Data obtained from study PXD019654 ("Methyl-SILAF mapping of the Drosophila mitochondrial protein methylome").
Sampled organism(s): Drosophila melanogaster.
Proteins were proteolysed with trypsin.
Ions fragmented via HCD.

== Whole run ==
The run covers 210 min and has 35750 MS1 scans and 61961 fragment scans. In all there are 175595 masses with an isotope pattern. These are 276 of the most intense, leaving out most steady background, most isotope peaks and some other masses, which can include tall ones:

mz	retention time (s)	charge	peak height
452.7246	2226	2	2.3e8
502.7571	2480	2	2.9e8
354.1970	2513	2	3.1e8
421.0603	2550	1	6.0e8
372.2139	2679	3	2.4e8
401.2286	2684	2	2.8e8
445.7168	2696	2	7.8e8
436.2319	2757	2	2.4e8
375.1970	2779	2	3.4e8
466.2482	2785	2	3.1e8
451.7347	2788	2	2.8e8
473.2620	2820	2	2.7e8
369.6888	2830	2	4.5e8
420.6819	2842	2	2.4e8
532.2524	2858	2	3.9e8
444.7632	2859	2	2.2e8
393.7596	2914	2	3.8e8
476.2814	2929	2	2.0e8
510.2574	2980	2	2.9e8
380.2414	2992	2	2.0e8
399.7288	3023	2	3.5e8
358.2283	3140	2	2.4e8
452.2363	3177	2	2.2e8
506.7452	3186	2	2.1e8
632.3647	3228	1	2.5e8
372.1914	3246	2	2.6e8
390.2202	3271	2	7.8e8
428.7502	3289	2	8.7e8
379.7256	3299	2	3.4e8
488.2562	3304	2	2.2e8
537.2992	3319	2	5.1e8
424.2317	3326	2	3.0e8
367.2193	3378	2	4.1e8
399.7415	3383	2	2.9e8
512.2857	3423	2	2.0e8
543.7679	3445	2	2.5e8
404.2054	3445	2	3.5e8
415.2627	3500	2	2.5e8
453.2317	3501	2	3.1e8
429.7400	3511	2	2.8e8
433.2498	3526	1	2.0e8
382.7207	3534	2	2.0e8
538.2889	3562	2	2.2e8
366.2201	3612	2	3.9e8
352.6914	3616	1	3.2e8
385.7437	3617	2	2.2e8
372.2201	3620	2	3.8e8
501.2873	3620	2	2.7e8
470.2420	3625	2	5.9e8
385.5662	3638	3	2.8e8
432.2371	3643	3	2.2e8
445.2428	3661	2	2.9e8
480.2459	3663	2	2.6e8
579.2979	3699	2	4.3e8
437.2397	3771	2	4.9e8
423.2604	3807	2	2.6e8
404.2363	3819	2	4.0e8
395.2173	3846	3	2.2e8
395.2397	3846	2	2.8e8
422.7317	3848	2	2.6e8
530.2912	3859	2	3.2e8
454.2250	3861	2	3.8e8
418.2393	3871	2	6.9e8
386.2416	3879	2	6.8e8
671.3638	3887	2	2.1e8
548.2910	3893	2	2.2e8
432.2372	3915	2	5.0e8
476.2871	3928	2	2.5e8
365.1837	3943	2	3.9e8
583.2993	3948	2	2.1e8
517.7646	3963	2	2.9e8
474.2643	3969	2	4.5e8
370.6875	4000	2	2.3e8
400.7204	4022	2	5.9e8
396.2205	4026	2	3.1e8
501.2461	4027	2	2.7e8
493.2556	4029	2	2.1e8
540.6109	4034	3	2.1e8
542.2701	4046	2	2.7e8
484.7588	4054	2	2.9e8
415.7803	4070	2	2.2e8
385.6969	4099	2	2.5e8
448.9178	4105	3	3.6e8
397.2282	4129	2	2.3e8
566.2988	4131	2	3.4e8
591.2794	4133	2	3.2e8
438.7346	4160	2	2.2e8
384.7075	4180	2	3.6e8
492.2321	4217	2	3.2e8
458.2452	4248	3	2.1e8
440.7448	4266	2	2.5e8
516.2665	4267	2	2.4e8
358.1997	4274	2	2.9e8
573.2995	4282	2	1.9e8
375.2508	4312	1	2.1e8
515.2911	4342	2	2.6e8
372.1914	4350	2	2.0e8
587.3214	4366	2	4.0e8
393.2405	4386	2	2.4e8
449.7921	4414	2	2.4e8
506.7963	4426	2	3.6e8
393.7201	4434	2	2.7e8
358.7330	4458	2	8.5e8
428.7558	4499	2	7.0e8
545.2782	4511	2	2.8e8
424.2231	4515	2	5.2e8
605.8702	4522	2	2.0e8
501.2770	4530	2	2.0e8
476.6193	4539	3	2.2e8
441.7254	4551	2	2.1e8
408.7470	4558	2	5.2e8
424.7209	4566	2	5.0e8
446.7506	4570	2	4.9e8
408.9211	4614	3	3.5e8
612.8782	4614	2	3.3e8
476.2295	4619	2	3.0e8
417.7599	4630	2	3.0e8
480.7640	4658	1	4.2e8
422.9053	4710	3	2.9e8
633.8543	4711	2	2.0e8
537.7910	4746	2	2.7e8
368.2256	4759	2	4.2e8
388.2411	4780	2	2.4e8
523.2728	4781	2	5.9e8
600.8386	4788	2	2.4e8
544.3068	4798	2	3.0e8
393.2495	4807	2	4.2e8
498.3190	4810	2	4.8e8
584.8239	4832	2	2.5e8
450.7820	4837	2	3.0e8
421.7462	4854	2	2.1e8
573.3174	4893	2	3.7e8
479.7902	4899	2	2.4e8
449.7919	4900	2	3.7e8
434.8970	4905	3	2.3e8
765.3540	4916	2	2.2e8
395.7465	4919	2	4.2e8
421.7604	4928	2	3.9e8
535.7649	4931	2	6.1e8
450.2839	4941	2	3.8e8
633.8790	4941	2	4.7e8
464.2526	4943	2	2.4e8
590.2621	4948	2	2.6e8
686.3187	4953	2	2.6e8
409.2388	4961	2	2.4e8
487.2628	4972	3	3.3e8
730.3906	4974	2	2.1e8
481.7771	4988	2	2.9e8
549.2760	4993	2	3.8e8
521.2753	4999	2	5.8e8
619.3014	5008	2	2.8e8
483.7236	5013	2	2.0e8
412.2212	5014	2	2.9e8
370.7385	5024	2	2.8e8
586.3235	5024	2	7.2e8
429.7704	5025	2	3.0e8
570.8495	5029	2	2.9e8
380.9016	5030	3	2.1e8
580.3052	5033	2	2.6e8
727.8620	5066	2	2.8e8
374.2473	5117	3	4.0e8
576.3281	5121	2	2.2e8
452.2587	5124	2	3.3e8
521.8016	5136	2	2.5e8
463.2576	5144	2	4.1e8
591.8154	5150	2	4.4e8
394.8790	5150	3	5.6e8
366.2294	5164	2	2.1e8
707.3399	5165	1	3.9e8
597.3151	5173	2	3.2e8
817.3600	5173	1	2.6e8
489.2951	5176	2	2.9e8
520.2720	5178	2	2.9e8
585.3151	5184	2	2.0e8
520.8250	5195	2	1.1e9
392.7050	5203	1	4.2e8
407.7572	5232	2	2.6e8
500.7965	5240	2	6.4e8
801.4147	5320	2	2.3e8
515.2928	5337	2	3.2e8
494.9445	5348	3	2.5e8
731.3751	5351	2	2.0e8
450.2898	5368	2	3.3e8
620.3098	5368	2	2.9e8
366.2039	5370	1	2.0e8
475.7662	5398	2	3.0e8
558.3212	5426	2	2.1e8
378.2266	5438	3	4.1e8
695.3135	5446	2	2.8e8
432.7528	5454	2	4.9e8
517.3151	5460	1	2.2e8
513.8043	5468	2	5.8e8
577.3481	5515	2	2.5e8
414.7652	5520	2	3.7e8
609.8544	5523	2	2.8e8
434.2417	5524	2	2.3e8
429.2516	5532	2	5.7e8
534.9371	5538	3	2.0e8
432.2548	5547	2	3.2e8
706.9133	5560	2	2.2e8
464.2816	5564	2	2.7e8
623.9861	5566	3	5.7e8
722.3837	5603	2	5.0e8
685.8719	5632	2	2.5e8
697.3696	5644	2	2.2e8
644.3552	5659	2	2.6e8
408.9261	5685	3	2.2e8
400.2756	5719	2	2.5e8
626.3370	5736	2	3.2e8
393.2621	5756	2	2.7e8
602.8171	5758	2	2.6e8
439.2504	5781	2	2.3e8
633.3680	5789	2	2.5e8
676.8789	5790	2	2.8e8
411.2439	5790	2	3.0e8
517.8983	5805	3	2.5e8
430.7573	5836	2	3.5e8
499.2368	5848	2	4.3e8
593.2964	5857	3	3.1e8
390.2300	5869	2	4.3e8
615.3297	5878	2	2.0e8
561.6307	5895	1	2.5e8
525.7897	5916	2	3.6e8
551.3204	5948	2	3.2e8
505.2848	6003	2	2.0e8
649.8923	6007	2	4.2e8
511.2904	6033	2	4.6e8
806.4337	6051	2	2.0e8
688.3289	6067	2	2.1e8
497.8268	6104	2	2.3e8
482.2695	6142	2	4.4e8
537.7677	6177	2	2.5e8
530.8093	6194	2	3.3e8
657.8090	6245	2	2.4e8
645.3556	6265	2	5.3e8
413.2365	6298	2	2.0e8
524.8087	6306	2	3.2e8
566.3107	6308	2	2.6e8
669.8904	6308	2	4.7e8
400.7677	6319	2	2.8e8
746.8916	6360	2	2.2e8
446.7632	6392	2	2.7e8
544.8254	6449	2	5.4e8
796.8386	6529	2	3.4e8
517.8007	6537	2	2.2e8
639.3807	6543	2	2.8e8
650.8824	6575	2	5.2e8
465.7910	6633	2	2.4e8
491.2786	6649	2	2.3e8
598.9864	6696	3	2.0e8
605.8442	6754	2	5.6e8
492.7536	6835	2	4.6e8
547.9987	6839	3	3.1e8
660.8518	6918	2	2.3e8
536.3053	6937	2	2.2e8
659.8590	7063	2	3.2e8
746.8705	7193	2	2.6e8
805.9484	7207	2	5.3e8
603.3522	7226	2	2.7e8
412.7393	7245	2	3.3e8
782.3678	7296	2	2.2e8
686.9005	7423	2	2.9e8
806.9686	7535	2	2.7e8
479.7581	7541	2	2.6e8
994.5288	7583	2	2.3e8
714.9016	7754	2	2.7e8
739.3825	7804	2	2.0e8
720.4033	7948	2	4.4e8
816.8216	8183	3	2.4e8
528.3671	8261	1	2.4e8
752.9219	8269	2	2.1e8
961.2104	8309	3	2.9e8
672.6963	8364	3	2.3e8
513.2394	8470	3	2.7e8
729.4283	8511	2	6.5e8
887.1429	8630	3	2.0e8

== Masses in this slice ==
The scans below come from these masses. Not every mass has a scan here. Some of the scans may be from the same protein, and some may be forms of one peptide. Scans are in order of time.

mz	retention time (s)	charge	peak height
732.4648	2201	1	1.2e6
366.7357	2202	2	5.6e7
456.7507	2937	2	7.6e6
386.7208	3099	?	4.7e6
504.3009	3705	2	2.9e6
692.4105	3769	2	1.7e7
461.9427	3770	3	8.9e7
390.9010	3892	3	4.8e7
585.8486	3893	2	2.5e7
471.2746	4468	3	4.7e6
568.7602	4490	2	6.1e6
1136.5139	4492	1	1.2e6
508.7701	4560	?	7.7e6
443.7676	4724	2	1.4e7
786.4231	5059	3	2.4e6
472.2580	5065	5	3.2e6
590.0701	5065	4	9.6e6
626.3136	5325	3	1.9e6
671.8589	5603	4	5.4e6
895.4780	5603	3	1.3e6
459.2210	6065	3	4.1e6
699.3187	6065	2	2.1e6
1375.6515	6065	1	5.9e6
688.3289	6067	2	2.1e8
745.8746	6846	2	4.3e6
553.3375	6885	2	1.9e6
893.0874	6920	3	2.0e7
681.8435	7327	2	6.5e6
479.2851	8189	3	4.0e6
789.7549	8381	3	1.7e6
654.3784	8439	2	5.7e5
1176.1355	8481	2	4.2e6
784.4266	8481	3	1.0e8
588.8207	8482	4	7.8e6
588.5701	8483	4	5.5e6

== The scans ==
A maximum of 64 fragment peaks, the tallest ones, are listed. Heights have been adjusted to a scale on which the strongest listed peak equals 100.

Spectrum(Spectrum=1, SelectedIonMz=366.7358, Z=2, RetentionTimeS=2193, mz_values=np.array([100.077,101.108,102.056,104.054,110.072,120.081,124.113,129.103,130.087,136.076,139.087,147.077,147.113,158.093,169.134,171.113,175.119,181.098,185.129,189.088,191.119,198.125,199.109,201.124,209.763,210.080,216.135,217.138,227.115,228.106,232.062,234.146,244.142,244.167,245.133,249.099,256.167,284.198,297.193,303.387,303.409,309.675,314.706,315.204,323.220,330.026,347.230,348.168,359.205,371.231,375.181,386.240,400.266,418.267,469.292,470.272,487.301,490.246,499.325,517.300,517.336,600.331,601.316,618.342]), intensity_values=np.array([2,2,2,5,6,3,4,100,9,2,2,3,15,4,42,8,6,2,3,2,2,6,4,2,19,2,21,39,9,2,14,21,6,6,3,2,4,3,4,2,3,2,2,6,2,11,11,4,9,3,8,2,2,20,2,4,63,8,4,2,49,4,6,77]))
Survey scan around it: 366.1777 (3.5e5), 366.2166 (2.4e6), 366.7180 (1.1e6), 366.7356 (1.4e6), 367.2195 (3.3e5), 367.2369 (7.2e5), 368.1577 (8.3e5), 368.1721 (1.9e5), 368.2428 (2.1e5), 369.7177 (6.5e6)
Fragment matches:
y1-H2O	129.10
y5	517.34
b2	216.14
y2	234.15
y4	418.27
y1	147.11
y3	347.23
y1-NH3	130.09
b2-H2O	198.13
b3	315.20
b5	499.33
b3-H2O	297.19
b2-NH3	199.11
internal-VAL	284.20
internal-VALS	371.23
y6²⁺	323.22
y4-NH3²⁺	201.12
y6-NH3²⁺	314.71
b4	386.24
Imm-K	101.11
Likeliest peptide: SKVALSK - confident

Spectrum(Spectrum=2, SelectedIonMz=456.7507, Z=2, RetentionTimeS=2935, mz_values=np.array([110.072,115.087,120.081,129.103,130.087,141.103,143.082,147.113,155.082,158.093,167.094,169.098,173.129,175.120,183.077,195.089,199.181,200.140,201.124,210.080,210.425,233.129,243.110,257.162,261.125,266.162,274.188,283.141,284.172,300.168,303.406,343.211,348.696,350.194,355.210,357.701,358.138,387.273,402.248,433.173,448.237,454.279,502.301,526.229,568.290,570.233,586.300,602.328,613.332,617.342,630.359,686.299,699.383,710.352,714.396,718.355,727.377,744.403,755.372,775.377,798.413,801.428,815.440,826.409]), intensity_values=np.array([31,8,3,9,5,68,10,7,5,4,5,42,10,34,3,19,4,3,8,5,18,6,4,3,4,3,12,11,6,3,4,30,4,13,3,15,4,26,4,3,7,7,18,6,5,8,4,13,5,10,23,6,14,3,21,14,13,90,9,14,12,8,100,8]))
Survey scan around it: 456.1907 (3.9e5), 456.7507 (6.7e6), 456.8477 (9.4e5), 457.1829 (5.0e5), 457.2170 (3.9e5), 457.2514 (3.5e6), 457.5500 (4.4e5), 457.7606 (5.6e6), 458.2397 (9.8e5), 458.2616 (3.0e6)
Fragment matches:
y7	815.44
y6	744.40
a2	141.10
b2	169.10
y1	175.12
y3	387.27
y5	630.36
y4	502.30
y6-NH3	727.38
y7-NH3	798.41
y2	274.19
b3	283.14
precursor-NH3²⁺	448.24
b5	526.23
y5-NH3	613.33
internal-NQD	358.14
internal-NQ	243.11
y1-NH3	158.09
y2-NH3	257.16
Likeliest peptide: PANQDIVR - confident

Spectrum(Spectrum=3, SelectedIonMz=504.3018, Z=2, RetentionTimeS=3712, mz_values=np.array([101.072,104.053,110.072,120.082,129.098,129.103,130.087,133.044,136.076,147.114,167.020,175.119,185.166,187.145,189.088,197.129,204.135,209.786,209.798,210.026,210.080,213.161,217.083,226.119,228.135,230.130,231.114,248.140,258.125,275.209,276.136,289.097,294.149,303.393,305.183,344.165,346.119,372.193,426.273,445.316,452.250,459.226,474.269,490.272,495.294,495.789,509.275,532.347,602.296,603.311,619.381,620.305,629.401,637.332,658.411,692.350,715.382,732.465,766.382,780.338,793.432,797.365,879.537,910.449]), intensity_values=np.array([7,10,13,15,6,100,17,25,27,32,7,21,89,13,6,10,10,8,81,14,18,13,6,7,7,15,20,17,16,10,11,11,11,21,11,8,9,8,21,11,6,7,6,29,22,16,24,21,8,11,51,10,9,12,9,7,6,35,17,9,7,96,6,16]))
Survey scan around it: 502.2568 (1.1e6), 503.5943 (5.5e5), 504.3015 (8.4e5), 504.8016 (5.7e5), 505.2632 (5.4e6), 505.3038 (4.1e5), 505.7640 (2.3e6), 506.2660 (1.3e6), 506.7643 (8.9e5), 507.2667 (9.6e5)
Fragment matches:
y1-H2O	129.10
y6	619.38
y7	732.47
y1	147.11
precursor-H2O²⁺	495.29
y5	532.35
a2	248.14
y1-NH3	130.09
precursor-NH3²⁺	495.79
b2-H2O	258.13
Imm-F	120.08
y4	445.32
b2	276.14
b6	620.31
y2	275.21
b6-H2O	602.30
b3-NH3	372.19
b4-NH3	459.23
a1	101.07
b7-H2O	715.38
y8	879.54
Likeliest peptide: QFISSGLKK - confident

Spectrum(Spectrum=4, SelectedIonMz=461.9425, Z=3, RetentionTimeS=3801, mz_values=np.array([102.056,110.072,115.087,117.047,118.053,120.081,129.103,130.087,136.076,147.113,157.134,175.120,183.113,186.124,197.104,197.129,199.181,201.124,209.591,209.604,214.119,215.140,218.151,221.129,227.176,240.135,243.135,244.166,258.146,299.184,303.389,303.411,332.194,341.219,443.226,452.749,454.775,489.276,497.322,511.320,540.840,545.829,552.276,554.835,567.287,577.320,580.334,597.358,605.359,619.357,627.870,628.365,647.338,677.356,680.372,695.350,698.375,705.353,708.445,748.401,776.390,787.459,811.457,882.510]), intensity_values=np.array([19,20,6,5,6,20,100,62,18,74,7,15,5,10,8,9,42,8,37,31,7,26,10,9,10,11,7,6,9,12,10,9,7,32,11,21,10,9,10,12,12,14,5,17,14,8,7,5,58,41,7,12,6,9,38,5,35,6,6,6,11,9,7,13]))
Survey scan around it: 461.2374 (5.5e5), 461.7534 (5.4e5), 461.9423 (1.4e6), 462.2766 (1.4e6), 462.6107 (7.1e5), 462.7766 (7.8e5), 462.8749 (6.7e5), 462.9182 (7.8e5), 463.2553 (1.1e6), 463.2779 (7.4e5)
Fragment matches:
y1-H2O	129.10
y1	147.11
y1-NH3	130.09
b11²⁺	619.36
Imm-E	102.06
b10²⁺	554.84
b10-H2O²⁺	545.83
b9²⁺	511.32
b5²⁺	299.18
b8²⁺	454.78
y2-H2O	258.15
y7	787.46
b2-NH3	197.10
y5	577.32
b5-NH3	580.33
b5	597.36
Likeliest peptide: GRLNRPLTLSEK - confident

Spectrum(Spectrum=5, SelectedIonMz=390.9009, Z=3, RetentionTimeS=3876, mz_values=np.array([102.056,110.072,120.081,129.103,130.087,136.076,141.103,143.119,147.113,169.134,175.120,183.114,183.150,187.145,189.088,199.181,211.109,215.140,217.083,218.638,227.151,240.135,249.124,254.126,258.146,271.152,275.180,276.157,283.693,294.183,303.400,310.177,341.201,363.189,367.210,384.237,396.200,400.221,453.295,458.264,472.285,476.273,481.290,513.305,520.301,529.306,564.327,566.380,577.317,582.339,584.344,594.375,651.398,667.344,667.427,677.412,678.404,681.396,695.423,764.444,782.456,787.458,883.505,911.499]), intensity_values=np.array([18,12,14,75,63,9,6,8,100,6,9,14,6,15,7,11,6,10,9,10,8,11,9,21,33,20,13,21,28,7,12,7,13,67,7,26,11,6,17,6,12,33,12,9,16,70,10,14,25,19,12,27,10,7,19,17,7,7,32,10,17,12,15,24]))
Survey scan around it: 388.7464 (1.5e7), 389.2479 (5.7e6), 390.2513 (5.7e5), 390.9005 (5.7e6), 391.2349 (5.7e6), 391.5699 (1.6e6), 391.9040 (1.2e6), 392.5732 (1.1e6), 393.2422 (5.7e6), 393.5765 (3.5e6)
Against scan 4, this peptide measures about 213.12 Da lighter. Shared peaks include scan 4's y1, y5 and y7. Moved by the same mass: scan 4's b5 to 384.24 (b3 here).
Fragment matches:
y1	147.11
y1-H2O	129.10
y9²⁺	529.31
y3	363.19
y1-NH3	130.09
y4	476.27
y2-H2O	258.15
b6	695.42
b5	594.38
b3	384.24
y5	577.32
y2	276.16
internal-NR	271.15
a6	667.43
Imm-E	102.06
a4	453.30
b6-H2O	677.41
y9-H2O²⁺	520.30
internal-LT-CO	187.15
a5	566.38
y7	787.46
y8²⁺	472.29
b4	481.29
internal-LT	215.14
internal-SE	217.08
internal-SE-CO	189.09
b3-NH3	367.21
b2-NH3	211.11
y4-H2O	458.26
Likeliest peptide: LNRPLTLSEK - confident

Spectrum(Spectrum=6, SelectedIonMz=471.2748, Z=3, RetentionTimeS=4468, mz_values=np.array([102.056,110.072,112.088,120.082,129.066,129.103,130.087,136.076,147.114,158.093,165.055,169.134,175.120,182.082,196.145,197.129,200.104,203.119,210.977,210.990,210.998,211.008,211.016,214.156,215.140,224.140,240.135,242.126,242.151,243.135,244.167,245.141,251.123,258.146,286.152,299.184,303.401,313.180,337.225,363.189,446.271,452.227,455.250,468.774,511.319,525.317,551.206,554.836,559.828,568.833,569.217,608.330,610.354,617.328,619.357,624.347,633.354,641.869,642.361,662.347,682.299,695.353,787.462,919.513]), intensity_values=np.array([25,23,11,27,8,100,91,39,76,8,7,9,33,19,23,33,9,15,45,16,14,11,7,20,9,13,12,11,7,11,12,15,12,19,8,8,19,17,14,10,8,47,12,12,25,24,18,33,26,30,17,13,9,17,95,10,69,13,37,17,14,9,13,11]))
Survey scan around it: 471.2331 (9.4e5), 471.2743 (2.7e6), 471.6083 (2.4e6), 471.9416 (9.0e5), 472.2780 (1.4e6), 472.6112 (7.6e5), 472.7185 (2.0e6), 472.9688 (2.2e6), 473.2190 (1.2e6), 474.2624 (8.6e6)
Against scan 4, this peptide measures about 28.00 Da heavier. Recurring here: that scan's y1 and y7. Moved by the same mass, divided by the ion's charge: that scan's b5²⁺ to 313.18, b8²⁺ to 468.77, b9²⁺ to 525.32, b10²⁺ to 568.83, b11²⁺ to 633.35.
Fragment matches:
y1-H2O	129.10
y1-NH3	130.09
y1	147.11
b11²⁺	633.35
b4-NH3	452.23
b10²⁺	568.83
b10-H2O²⁺	559.83
Imm-E	102.06
b9²⁺	525.32
y2-H2O	258.15
b5²⁺	313.18
b5-NH3	608.33
y7	787.46
b8²⁺	468.77
b2	242.13
Imm-R-NH3	112.09
b8-NH3	919.51
b11-H2O²⁺	624.35
y3	363.19
Likeliest peptide: [Formyl]-GRLNRPLTLSEK - leaning

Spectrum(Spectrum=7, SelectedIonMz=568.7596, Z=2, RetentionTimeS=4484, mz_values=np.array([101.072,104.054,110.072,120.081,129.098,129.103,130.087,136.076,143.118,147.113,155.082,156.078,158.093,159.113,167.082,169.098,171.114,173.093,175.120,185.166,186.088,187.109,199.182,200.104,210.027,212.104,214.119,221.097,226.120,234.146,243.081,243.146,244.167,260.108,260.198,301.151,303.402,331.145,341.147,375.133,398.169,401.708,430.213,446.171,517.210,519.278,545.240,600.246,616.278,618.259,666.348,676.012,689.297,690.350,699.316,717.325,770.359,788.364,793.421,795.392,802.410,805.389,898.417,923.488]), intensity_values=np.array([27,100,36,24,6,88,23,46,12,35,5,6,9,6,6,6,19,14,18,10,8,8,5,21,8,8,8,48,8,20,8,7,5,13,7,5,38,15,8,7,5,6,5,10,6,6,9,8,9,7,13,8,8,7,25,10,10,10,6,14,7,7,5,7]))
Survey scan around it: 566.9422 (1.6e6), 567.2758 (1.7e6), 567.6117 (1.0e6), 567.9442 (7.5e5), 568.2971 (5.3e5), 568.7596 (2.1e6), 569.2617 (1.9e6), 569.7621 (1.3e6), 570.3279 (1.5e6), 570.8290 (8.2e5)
Fragment matches:
Imm-M	104.05
y2	221.10
Imm-Q	101.07
b7-H2O	699.32
b2	171.11
y3-H2O	331.15
a2	143.12
internal-AMQD	446.17
b8-H2O	770.36
b8	788.36
b7	717.33
b5	545.24
b6	616.28
y7-H2O	689.30
internal-MQD	375.13
b4	430.21
internal-TAQ	301.15
b9-H2O	898.42
Likeliest peptide: VAMQDATAQMA - confident

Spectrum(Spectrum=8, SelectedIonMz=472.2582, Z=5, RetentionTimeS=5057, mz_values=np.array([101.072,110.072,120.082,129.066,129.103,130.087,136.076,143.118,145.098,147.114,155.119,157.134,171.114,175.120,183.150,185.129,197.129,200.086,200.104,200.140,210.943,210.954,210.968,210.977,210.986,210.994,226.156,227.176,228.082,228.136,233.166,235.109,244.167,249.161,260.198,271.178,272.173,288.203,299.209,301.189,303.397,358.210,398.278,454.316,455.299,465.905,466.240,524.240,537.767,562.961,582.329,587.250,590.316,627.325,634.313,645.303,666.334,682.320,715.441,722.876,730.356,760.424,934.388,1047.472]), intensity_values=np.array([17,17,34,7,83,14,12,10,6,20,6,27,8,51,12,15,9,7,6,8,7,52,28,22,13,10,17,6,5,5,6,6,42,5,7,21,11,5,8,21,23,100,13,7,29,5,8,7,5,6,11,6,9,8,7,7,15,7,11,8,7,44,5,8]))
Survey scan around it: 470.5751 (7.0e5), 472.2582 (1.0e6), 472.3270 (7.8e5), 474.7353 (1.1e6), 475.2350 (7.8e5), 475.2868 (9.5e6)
Fragment matches:
y4	358.21
y1-H2O	129.10
y2	244.17
y3	301.19
y1	147.11
Imm-H	110.07
y2-H2O	226.16
Imm-Q	101.07
b12²⁺	666.33
y1-NH3	130.09
b4	398.28
y6-NH3	582.33
b3	299.21
b13²⁺	722.88
b15³⁺	562.96
internal-IGG	228.14
Likeliest peptide: KVAVPSTVHC[Carbamidomethyl]DHLIEAQIGGPK at M+1 - fairly confident

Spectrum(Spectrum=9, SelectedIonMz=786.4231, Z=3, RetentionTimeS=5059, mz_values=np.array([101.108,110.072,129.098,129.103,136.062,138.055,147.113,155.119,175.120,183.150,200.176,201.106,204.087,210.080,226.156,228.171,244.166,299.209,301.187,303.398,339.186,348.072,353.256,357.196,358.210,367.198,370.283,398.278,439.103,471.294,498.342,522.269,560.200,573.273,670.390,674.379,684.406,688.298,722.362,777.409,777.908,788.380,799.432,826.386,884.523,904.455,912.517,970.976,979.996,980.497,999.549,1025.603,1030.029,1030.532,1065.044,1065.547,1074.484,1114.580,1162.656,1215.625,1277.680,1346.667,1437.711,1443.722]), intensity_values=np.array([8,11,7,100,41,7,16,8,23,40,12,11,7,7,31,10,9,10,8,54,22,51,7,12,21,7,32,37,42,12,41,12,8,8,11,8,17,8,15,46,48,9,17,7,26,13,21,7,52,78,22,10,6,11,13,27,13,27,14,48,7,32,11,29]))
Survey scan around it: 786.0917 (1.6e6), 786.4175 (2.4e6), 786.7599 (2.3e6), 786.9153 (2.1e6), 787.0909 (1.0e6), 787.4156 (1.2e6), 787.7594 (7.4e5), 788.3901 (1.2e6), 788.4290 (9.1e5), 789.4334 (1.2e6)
Fragment matches:
y1-H2O	129.10
y18²⁺ iso1	980.50
y18²⁺	980.00
b4	398.28
a4	370.28
y2-H2O	226.16
y21²⁺	1114.58
y20²⁺ iso1	1065.55
y9	912.52
y4	358.21
y8	799.43
y1	147.11
y11	1162.66
y20²⁺	1065.04
internal-PSTVH	522.27
y5	471.29
a2	200.18
y7	670.39
Imm-H	110.07
y13	1437.71
b3	299.21
y10	1025.60
b2	228.17
y2	244.17
y3	301.19
a1	101.11
y12	1277.68
Likeliest peptide: KVAVPSTVHC[Carbamidomethyl]DHLIEAQIGGPK at M+1 - confident

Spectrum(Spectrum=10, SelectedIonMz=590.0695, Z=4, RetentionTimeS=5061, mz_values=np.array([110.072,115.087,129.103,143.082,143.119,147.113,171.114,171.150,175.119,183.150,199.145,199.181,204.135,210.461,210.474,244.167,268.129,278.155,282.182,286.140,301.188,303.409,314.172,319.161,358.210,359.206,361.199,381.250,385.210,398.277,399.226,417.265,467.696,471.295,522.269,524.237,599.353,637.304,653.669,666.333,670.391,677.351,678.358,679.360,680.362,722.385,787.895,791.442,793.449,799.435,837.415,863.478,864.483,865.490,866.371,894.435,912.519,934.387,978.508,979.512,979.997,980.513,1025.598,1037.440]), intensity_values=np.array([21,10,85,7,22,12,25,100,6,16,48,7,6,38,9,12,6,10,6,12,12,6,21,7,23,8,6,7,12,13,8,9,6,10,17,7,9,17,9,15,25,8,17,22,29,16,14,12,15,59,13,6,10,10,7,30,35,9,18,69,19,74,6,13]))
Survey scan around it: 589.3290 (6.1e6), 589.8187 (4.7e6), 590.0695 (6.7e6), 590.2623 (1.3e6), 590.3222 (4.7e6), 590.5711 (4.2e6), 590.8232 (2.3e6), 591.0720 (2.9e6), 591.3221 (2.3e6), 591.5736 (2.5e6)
Fragment matches:
y1-H2O	129.10
y8	799.44
y9	912.52
y7	670.39
y4	358.21
internal-IEA	314.17
Imm-H	110.07
y18²⁺	980.00
internal-PSTVH	522.27
b12²⁺	666.33
y14²⁺	787.90
b4	398.28
y2	244.17
y1	147.11
internal-PST	286.14
internal-VPST	385.21
y3	301.19
y5	471.30
y6	599.35
y18³⁺	653.67
b4-NH3	381.25
b3-NH3	282.18
internal-PST-H2O	268.13
y10	1025.60
Likeliest peptide: KVAVPSTVHC[Carbamidomethyl]DHLIEAQIGGPK at M+1 - confident

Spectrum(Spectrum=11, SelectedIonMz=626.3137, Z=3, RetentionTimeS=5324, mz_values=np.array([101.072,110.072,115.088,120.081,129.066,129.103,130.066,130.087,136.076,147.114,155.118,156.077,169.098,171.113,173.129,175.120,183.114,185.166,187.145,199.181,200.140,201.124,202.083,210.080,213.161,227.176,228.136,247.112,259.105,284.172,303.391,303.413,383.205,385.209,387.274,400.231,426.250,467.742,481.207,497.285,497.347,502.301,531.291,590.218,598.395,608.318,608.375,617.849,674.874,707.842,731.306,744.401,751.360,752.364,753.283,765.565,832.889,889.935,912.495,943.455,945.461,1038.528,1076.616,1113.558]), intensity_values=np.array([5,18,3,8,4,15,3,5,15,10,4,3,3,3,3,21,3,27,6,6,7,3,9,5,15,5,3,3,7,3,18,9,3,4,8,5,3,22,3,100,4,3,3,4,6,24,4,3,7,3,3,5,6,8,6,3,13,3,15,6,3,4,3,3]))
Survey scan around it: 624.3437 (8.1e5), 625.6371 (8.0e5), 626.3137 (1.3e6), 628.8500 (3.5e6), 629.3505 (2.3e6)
Compared with scan 2, this peptide measures about 964.43 Da heavier. Recurring here: that scan's y1, y3, y4 and y6.
Fragment matches:
a2	185.17
y1	175.12
Imm-H	110.07
y8	912.50
b2	213.16
Imm-Y	136.08
y14²⁺	832.89
y3	387.27
y13²⁺	751.36
Imm-Q	101.07
y6	744.40
y12²⁺	707.84
y4	502.30
Likeliest peptide: VLYSHLDDPANQDIVR with a sodium ion in place of a proton (+21.982 Da); the site is not settled - fairly confident

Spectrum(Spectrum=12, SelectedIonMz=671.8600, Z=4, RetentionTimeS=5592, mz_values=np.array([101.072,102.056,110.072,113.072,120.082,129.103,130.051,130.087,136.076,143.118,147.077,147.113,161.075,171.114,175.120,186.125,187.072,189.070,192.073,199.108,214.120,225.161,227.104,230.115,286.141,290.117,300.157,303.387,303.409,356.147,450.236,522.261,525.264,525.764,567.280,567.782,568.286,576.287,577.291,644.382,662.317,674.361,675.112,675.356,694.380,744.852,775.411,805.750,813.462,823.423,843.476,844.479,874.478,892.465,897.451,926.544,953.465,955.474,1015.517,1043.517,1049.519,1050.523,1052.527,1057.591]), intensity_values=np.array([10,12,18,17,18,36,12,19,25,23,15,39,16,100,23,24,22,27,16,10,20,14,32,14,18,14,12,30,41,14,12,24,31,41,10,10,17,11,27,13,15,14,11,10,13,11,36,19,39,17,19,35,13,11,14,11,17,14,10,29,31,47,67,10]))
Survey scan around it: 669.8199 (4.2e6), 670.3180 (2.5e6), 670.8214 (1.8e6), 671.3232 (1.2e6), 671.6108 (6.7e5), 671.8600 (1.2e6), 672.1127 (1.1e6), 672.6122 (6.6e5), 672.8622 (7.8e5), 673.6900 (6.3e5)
Fragment matches:
b2	171.11
y8	813.46
y1	175.12
a2	143.12
Imm-H	110.07
Imm-E	102.06
y9	926.54
Imm-Q	101.07
y18²⁺	1015.52
Likeliest peptide: VAVPSTVHC[Carbamidomethyl]DHLIEAQIGGPKDLAR at M+1 - tentative

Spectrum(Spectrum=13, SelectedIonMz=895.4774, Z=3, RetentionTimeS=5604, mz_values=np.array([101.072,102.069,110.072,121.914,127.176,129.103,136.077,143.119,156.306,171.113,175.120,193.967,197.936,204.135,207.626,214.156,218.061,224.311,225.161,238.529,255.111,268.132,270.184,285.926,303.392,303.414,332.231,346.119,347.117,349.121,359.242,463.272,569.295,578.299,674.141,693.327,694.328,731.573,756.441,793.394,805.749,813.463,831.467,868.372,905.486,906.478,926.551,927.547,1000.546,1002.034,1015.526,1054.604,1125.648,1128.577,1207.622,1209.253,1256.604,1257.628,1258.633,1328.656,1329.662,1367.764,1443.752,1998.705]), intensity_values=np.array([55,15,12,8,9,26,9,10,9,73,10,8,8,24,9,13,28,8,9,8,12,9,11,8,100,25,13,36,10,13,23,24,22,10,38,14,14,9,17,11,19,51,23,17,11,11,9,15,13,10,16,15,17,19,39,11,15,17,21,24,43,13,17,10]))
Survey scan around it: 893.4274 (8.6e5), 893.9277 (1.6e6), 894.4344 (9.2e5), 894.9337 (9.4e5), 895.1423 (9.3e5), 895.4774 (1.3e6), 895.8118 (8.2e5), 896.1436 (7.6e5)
Fragment matches:
b2	171.11
Imm-Q	101.07
y8	813.46
y22²⁺	1207.62
y3	359.24
y7	756.44
y11	1125.65
y18²⁺	1015.53
y9 iso1	927.55
y10	1054.60
y13	1367.76
Imm-H	110.07
b3	270.18
y1	175.12
a2	143.12
y9	926.55
Likeliest peptide: VAVPSTVHC[Carbamidomethyl]DHLIEAQIGGPKDLAR at M+1 - fairly confident

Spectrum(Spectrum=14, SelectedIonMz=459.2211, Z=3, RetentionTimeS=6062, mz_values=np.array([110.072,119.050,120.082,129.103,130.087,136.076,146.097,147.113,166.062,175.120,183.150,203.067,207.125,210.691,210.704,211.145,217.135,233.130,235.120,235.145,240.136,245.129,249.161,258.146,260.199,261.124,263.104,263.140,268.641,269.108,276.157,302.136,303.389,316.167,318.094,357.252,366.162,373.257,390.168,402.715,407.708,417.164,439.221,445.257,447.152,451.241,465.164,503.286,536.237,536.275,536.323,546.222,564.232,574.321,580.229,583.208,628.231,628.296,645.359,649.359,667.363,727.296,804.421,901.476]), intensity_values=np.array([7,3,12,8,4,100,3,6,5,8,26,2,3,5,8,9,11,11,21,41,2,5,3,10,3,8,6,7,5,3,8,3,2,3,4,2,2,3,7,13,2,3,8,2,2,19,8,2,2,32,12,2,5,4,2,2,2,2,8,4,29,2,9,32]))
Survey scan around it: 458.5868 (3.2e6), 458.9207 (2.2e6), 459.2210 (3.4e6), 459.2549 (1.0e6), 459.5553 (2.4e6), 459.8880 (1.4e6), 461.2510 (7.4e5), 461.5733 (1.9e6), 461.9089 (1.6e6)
Fragment matches:
Imm-Y	136.08
y4	536.28
Imm-F	120.08
y2-H2O	258.15
y3	439.22
b4	465.16
y1-H2O	129.10
y2	276.16
internal-PYE	390.17
y1	147.11
b2	263.10
b5	564.23
y4²⁺	268.64
y5	649.36
internal-DSD	318.09
y1-NH3	130.09
internal-DSDV	417.16
internal-SDV	302.14
a5	536.24
b4-H2O	447.15
b5-H2O	546.22
b6	727.30
Likeliest peptide: FDSDVYLPYEK - confident
Probably co-isolated: VYPLPHMYVVR, 3+, precursor 458.59. Ions: y1 175.12, b2 263.14, y3 373.26, y4 536.32, y5 667.36, y6 804.42, y7 901.48

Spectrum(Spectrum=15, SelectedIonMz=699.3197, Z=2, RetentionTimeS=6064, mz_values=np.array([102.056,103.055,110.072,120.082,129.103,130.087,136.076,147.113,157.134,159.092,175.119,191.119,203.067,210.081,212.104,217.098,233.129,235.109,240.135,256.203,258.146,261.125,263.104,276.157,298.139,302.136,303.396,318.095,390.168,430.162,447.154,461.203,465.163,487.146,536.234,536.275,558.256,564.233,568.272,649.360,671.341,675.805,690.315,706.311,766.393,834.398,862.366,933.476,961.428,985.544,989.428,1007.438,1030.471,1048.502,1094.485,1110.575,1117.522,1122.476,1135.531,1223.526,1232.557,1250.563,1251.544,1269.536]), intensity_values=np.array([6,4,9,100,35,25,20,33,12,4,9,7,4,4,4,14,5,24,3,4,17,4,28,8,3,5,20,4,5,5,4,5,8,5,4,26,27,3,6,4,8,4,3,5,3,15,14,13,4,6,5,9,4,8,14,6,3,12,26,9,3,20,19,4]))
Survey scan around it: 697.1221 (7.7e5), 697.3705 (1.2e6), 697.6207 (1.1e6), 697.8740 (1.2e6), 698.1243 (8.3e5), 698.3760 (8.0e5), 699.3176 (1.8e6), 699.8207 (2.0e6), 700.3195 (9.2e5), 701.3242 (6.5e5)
Fragment matches: none made
Likeliest peptide: no confident match

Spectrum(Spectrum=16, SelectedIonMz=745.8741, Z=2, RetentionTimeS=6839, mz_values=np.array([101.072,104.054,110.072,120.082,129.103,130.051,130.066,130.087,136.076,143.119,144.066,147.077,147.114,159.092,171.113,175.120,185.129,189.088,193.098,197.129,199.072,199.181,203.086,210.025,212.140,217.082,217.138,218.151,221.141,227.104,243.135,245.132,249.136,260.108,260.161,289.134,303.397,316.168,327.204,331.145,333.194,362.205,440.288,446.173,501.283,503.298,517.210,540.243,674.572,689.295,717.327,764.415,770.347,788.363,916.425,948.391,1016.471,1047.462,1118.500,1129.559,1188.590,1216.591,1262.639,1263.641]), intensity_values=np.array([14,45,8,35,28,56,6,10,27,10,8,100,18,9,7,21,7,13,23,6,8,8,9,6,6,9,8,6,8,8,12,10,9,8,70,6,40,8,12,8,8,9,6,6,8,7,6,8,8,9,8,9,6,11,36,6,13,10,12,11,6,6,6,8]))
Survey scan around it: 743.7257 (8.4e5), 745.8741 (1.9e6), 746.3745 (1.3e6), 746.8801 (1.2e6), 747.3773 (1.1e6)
Compared with scan 7, the neutral mass is about 354.23 Da heavier. Shared peaks include that scan's b2, b7 and b8.
Fragment matches:
y1	147.08
y2	260.16
y1-NH3	130.05
Imm-M	104.05
b9	916.43
Imm-Q	101.07
y2-NH3	243.14
b11	1118.50
b8	788.36
b10	1047.46
a2	143.12
internal-AM	203.09
internal-AMQ	331.15
b7	717.33
internal-MAL	316.17
internal-MQ	260.11
internal-AL	185.13
b2	171.11
b8-H2O	770.35
internal-AMQD	446.17
Likeliest peptide: VAMQDATAQMALLQ - confident

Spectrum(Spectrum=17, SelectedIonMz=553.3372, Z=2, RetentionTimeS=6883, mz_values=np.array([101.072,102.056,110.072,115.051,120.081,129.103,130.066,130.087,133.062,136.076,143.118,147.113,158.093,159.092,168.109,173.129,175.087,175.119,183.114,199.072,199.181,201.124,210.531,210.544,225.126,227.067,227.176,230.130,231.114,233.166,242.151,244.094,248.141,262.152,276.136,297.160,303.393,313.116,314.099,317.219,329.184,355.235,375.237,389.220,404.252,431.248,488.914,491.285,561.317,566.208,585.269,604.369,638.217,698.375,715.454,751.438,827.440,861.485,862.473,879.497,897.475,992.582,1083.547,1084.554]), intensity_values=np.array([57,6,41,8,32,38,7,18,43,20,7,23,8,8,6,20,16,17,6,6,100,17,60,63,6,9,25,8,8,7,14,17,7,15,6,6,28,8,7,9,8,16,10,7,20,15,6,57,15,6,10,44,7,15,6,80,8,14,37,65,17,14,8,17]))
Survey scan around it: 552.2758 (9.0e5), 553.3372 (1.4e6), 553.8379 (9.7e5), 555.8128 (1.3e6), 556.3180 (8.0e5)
Fragment matches:
a2	199.18
y7	751.44
y8	879.50
Imm-Q	101.07
y5	491.29
y6	604.37
y1-H2O	129.10
y8-NH3	862.47
Imm-F	120.08
b2	227.18
y1	147.11
y4	404.25
internal-IS-CO	173.13
y1-NH3	130.09
internal-IS	201.12
b3	355.24
y8-H2O²⁺	431.25
internal-LQ	242.15
y9	992.58
y8-H2O	861.49
y3	317.22
internal-LQF	389.22
internal-QF-CO	248.14
internal-IS-H2O	183.11
internal-QF	276.14
Likeliest peptide: LLQFISSGLK - confident

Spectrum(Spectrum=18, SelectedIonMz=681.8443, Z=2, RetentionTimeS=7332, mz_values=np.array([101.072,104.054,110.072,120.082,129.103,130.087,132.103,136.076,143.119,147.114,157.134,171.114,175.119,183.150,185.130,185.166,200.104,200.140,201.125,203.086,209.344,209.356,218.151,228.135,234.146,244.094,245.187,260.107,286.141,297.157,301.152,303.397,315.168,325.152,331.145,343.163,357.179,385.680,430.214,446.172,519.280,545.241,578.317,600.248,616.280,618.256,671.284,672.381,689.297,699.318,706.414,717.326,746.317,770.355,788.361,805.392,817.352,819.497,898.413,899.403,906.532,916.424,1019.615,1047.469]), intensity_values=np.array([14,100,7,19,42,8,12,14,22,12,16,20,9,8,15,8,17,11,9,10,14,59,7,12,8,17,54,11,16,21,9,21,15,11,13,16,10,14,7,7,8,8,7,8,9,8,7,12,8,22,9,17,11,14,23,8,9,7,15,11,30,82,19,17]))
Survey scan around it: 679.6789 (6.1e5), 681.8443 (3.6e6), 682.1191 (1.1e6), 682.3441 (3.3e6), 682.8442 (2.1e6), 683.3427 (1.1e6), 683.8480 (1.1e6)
Relative to scan 16, this peptide measures about 128.06 Da lighter. The peaks in common include scan 16's b2, b7, b8, b9 and b10. Moved by the same mass: scan 16's y2 to 132.10 (y1 here).
Fragment matches:
Imm-M	104.05
b9	916.42
y2	245.19
b8	788.36
b7-H2O	699.32
a2	143.12
b2	171.11
b7	717.33
b10	1047.47
b9-H2O	898.41
Imm-Q	101.07
b8-H2O	770.36
internal-AMQ	331.15
y1	132.10
b9-NH3	899.40
internal-TAQ	301.15
b6	616.28
b5	545.24
internal-AMQD	446.17
b4	430.21
Likeliest peptide: VAMQDATAQMALL - confident

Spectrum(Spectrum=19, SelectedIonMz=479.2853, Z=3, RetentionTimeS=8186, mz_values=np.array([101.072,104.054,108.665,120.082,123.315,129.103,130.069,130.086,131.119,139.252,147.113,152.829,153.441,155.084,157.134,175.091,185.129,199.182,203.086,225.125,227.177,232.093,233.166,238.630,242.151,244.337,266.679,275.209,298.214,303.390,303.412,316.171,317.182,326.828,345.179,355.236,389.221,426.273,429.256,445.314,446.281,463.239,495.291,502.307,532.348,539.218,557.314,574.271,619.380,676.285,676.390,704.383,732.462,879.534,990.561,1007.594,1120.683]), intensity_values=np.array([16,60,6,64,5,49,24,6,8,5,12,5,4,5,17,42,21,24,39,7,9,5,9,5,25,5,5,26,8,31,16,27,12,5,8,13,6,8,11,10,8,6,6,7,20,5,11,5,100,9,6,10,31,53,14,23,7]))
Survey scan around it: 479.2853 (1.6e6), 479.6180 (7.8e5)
Compared with scan 3, this peptide measures about 428.25 Da heavier. Recurring here: scan 3's y1, y2, y4, y5, y6, y7 and y8. Moved by the same mass: scan 3's b2 to 704.38 (b6 here).
Fragment matches:
y6	619.38
Imm-F	120.08
Imm-M	104.05
y8	879.53
y1-H2O	129.10
a2	175.09
b2	203.09
y7	732.46
b3	316.17
y2	275.21
internal-LQ	242.15
internal-LL-CO	199.18
y9	1007.59
internal-AL	185.13
y5	532.35
internal-AL-CO	157.13
Imm-Q	101.07
y9-NH3	990.56
internal-LLQ	355.24
y1	147.11
b4	429.26
b5	557.31
b6	704.38
y4	445.31
internal-LL	227.18
internal-ALL	298.21
internal-ISSG	345.18
internal-ALLQ	426.27
y10	1120.68
internal-LLQF	502.31
a6	676.39
internal-LQF	389.22
y1-NH3	130.09
y9-H2O²⁺	495.29
internal-SSG	232.09
y5²⁺	266.68
Likeliest peptide: MALLQFISSGLKK - confident

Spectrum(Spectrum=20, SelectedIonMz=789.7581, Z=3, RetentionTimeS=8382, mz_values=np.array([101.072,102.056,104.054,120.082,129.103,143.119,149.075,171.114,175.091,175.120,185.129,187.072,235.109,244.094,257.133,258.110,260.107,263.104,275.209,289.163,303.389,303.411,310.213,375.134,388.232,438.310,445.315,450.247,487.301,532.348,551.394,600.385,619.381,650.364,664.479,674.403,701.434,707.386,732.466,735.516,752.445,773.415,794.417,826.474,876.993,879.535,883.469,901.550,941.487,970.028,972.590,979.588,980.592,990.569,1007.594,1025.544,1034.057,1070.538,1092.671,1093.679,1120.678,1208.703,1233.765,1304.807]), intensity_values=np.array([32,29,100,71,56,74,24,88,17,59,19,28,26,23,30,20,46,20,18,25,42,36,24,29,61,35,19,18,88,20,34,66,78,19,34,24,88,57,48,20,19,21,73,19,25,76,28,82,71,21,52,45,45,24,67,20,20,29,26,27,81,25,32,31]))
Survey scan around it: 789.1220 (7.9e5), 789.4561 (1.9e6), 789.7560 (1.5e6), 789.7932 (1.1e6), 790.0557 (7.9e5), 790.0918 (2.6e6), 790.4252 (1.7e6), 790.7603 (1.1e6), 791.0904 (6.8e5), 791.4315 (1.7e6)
Compared with scan 19, this peptide measures about 931.42 Da heavier. The peaks in common include scan 19's y2, y4, y5, y6, y7, y8, y9 and y10.
Fragment matches:
Imm-M	104.05
b2	171.11
y10	1120.68
y6	619.38
y8	879.54
a2	143.12
Imm-F	120.08
y9	1007.59
y1-H2O	129.10
y7	732.47
Imm-Q	101.07
y11	1233.77
y12	1304.81
y9-NH3	990.57
y5	532.35
y4	445.32
y2	275.21
Likeliest peptide: VAM[Oxidation]QDATAQMALLQFISSGLKK - tentative; else VAMQDATAQM[Oxidation]ALLQFISSGLKK - tentative
The fragments leave the site open.
Probably co-isolated: KPLVIIAEDIDGEALSTLVVNR, 3+, precursor 789.12. Ions: y1 175.12, y2 289.16, y3 388.23, b4 438.31, y4 487.30, b5 551.39, y5 600.39, b6 664.48, y6 701.43, b7 735.52, y8 901.55, y9 972.59, b9 979.59, b10 1092.67

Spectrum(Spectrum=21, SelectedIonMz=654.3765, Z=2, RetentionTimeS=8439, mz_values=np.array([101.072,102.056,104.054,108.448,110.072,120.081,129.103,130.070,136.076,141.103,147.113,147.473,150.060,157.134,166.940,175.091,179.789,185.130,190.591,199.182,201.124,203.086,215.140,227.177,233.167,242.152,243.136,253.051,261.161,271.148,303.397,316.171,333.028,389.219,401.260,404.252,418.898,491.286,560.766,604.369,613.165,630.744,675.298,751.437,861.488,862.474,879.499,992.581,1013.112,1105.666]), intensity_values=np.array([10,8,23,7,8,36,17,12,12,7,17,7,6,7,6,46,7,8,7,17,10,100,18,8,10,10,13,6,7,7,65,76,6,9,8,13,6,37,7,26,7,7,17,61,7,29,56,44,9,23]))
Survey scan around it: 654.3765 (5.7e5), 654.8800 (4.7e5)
Against scan 19, this peptide measures about 128.10 Da lighter. The peaks in common include scan 19's b2, b3 and y1. Moved by the same mass: that scan's y5 to 404.25 (y4 here), y6 to 491.29 (y5 here), y7 to 604.37 (y6 here), y8 to 751.44 (y7 here), y9 to 879.50 (y8 here).
Fragment matches:
b2	203.09
b3	316.17
y7	751.44
y8	879.50
a2	175.09
y9	992.58
y5	491.29
Imm-F	120.08
y8-NH3	862.47
y6	604.37
y10	1105.67
Imm-M	104.05
y1-H2O	129.10
y1	147.11
internal-LL-CO	199.18
y4	404.25
Imm-Q	101.07
internal-LQ	242.15
internal-FI-CO	233.17
internal-IS	201.12
internal-LQF	389.22
internal-AL	185.13
internal-LL	227.18
internal-FI	261.16
y8-H2O	861.49
internal-AL-CO	157.13
Likeliest peptide: MALLQFISSGLK - confident

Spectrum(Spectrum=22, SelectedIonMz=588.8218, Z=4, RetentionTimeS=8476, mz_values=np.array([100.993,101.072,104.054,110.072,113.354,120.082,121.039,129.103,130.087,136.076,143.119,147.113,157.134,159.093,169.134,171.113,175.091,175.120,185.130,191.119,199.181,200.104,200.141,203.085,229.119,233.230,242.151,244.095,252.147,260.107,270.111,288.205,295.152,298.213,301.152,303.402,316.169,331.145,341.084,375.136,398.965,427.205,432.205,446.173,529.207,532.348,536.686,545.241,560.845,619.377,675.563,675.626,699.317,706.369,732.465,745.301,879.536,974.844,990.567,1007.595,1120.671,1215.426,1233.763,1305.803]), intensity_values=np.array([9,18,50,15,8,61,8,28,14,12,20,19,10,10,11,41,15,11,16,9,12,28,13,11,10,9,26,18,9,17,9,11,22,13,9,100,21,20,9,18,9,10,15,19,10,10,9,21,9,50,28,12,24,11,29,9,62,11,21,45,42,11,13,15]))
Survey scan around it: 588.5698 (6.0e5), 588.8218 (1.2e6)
Fragment matches:
y8	879.54
Imm-F	120.08
y6	619.38
Imm-M	104.05
y9	1007.60
y10	1120.67
b2	171.11
y7	732.47
y1-H2O	129.10
internal-AQ	200.10
internal-LQ	242.15
b7-H2O	699.32
internal-MAL	316.17
b5	545.24
y9-NH3	990.57
a2	143.12
internal-AMQ	331.15
internal-AMQD	446.17
y1	147.11
Imm-Q	101.07
internal-MQD	375.14
internal-QD	244.10
internal-MQ	260.11
internal-AL	185.13
internal-AM-CO	175.09
y1-NH3	130.09
internal-ALL	298.21
y11	1233.76
internal-AM	203.09
internal-AL-CO	157.13
y5	532.35
internal-TAQ	301.15
y10²⁺	560.85
Likeliest peptide: VAMQDATAQMALLQFISSGLKK at M+1 - fairly confident

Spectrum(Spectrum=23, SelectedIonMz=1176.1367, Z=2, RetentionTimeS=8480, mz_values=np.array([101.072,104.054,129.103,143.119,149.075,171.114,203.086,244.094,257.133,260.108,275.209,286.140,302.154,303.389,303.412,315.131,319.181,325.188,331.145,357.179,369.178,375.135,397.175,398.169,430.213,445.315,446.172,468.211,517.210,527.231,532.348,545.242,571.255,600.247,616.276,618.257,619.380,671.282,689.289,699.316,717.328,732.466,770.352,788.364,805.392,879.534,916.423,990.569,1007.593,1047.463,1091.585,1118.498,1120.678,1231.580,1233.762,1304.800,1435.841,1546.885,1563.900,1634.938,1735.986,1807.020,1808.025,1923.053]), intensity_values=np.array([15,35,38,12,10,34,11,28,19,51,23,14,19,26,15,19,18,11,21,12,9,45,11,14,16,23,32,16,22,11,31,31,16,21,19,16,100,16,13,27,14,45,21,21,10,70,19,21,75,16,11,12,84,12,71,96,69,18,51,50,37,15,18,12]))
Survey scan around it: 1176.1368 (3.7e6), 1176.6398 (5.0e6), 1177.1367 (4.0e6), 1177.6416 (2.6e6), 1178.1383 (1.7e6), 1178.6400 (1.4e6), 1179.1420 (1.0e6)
Against scan 16, the neutral mass is about 860.53 Da heavier. Recurring here: scan 16's b2, b7, b8, b9, b10 and b11. Moved by the same mass: that scan's y1 to 1007.59 (y9 here), y2 to 1120.68 (y10 here).
Fragment matches:
y6	619.38
y12	1304.80
y10	1120.68
y9	1007.59
y11	1233.76
y8	879.53
y13	1435.84
y14	1563.90
internal-MQ	260.11
y15	1634.94
internal-MQD	375.14
y7	732.47
y1-H2O	129.10
y16	1735.99
Imm-M	104.05
b2	171.11
internal-AMQD	446.17
y5	532.35
b5	545.24
internal-QD	244.09
b7-H2O	699.32
y2	275.21
y4	445.32
internal-AMQ	331.15
b8-H2O	770.35
y9-NH3	990.57
b8	788.36
internal-QDA	315.13
b3	302.15
b9	916.42
b6	616.28
y14-NH3	1546.89
y17 iso1	1808.03
b4	430.21
b10	1047.46
Imm-Q	101.07
y17	1807.02
b7	717.33
b11	1118.50
b12	1231.58
a2	143.12
b5-H2O	527.23
internal-AM	203.09
Likeliest peptide: VAMQDATAQMALLQFISSGLKK - confident

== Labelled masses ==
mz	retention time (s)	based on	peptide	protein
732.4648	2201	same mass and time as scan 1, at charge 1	SKVALSK	mAcon1
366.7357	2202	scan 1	SKVALSK	mAcon1
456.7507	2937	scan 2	PANQDIVR	mAcon1
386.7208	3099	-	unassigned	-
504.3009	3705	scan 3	QFISSGLKK	mAcon1
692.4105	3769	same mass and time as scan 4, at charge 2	GRLNRPLTLSEK	mAcon1
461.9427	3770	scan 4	GRLNRPLTLSEK	mAcon1
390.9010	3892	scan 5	LNRPLTLSEK	mAcon1
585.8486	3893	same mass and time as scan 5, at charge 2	LNRPLTLSEK	mAcon1
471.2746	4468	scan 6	[Formyl]-GRLNRPLTLSEK (uncertain)	mAcon1, if the peptide is right
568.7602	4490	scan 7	VAMQDATAQMA	mAcon1
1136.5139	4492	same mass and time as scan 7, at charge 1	VAMQDATAQMA	mAcon1
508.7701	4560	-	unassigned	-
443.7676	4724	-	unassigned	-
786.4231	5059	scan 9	KVAVPSTVHC[Carbamidomethyl]DHLIEAQIGGPK at M+1	mAcon1
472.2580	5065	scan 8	KVAVPSTVHC[Carbamidomethyl]DHLIEAQIGGPK at M+1	mAcon1
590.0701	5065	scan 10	KVAVPSTVHC[Carbamidomethyl]DHLIEAQIGGPK at M+1	mAcon1
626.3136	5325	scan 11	VLYSHLDDPANQDIVR, carrying a sodium ion in place of a proton (+21.982 Da) at an undetermined site	mAcon1
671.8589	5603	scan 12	VAVPSTVHC[Carbamidomethyl]DHLIEAQIGGPKDLAR at M+1 (uncertain)	mAcon1, if the peptide is right
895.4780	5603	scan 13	VAVPSTVHC[Carbamidomethyl]DHLIEAQIGGPKDLAR at M+1	mAcon1
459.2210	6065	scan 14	FDSDVYLPYEK	mAcon1
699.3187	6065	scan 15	unassigned	-
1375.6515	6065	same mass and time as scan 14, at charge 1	FDSDVYLPYEK	mAcon1
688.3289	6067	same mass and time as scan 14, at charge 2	FDSDVYLPYEK	mAcon1
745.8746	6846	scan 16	VAMQDATAQMALLQ	mAcon1
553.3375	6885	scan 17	LLQFISSGLK	mAcon1
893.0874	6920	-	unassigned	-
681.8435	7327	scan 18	VAMQDATAQMALL	mAcon1
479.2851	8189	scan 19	MALLQFISSGLKK	mAcon1
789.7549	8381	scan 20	VAM[Oxidation]QDATAQMALLQFISSGLKK (site uncertain)	mAcon1
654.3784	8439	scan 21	MALLQFISSGLK	mAcon1
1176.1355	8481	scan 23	VAMQDATAQMALLQFISSGLKK	mAcon1
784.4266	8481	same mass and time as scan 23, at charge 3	VAMQDATAQMALLQFISSGLKK	mAcon1
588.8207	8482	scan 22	VAMQDATAQMALLQFISSGLKK at M+1	mAcon1
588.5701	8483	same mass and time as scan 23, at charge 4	VAMQDATAQMALLQFISSGLKK	mAcon1

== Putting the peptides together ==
- Scans 1, 2, 3, 4, 5, 7, 8, 9, 10, 11, 13, 14, 16, 17, 18, 19, 20, 21, 22 and 23: 16 peptides of Aconitate hydratase, mitochondrial (mAcon1, Q9VIE8). These scans cover residues 37-54, 64-91 and 103-149 of its 787 residues. Scans 6 and 12 may belong here too.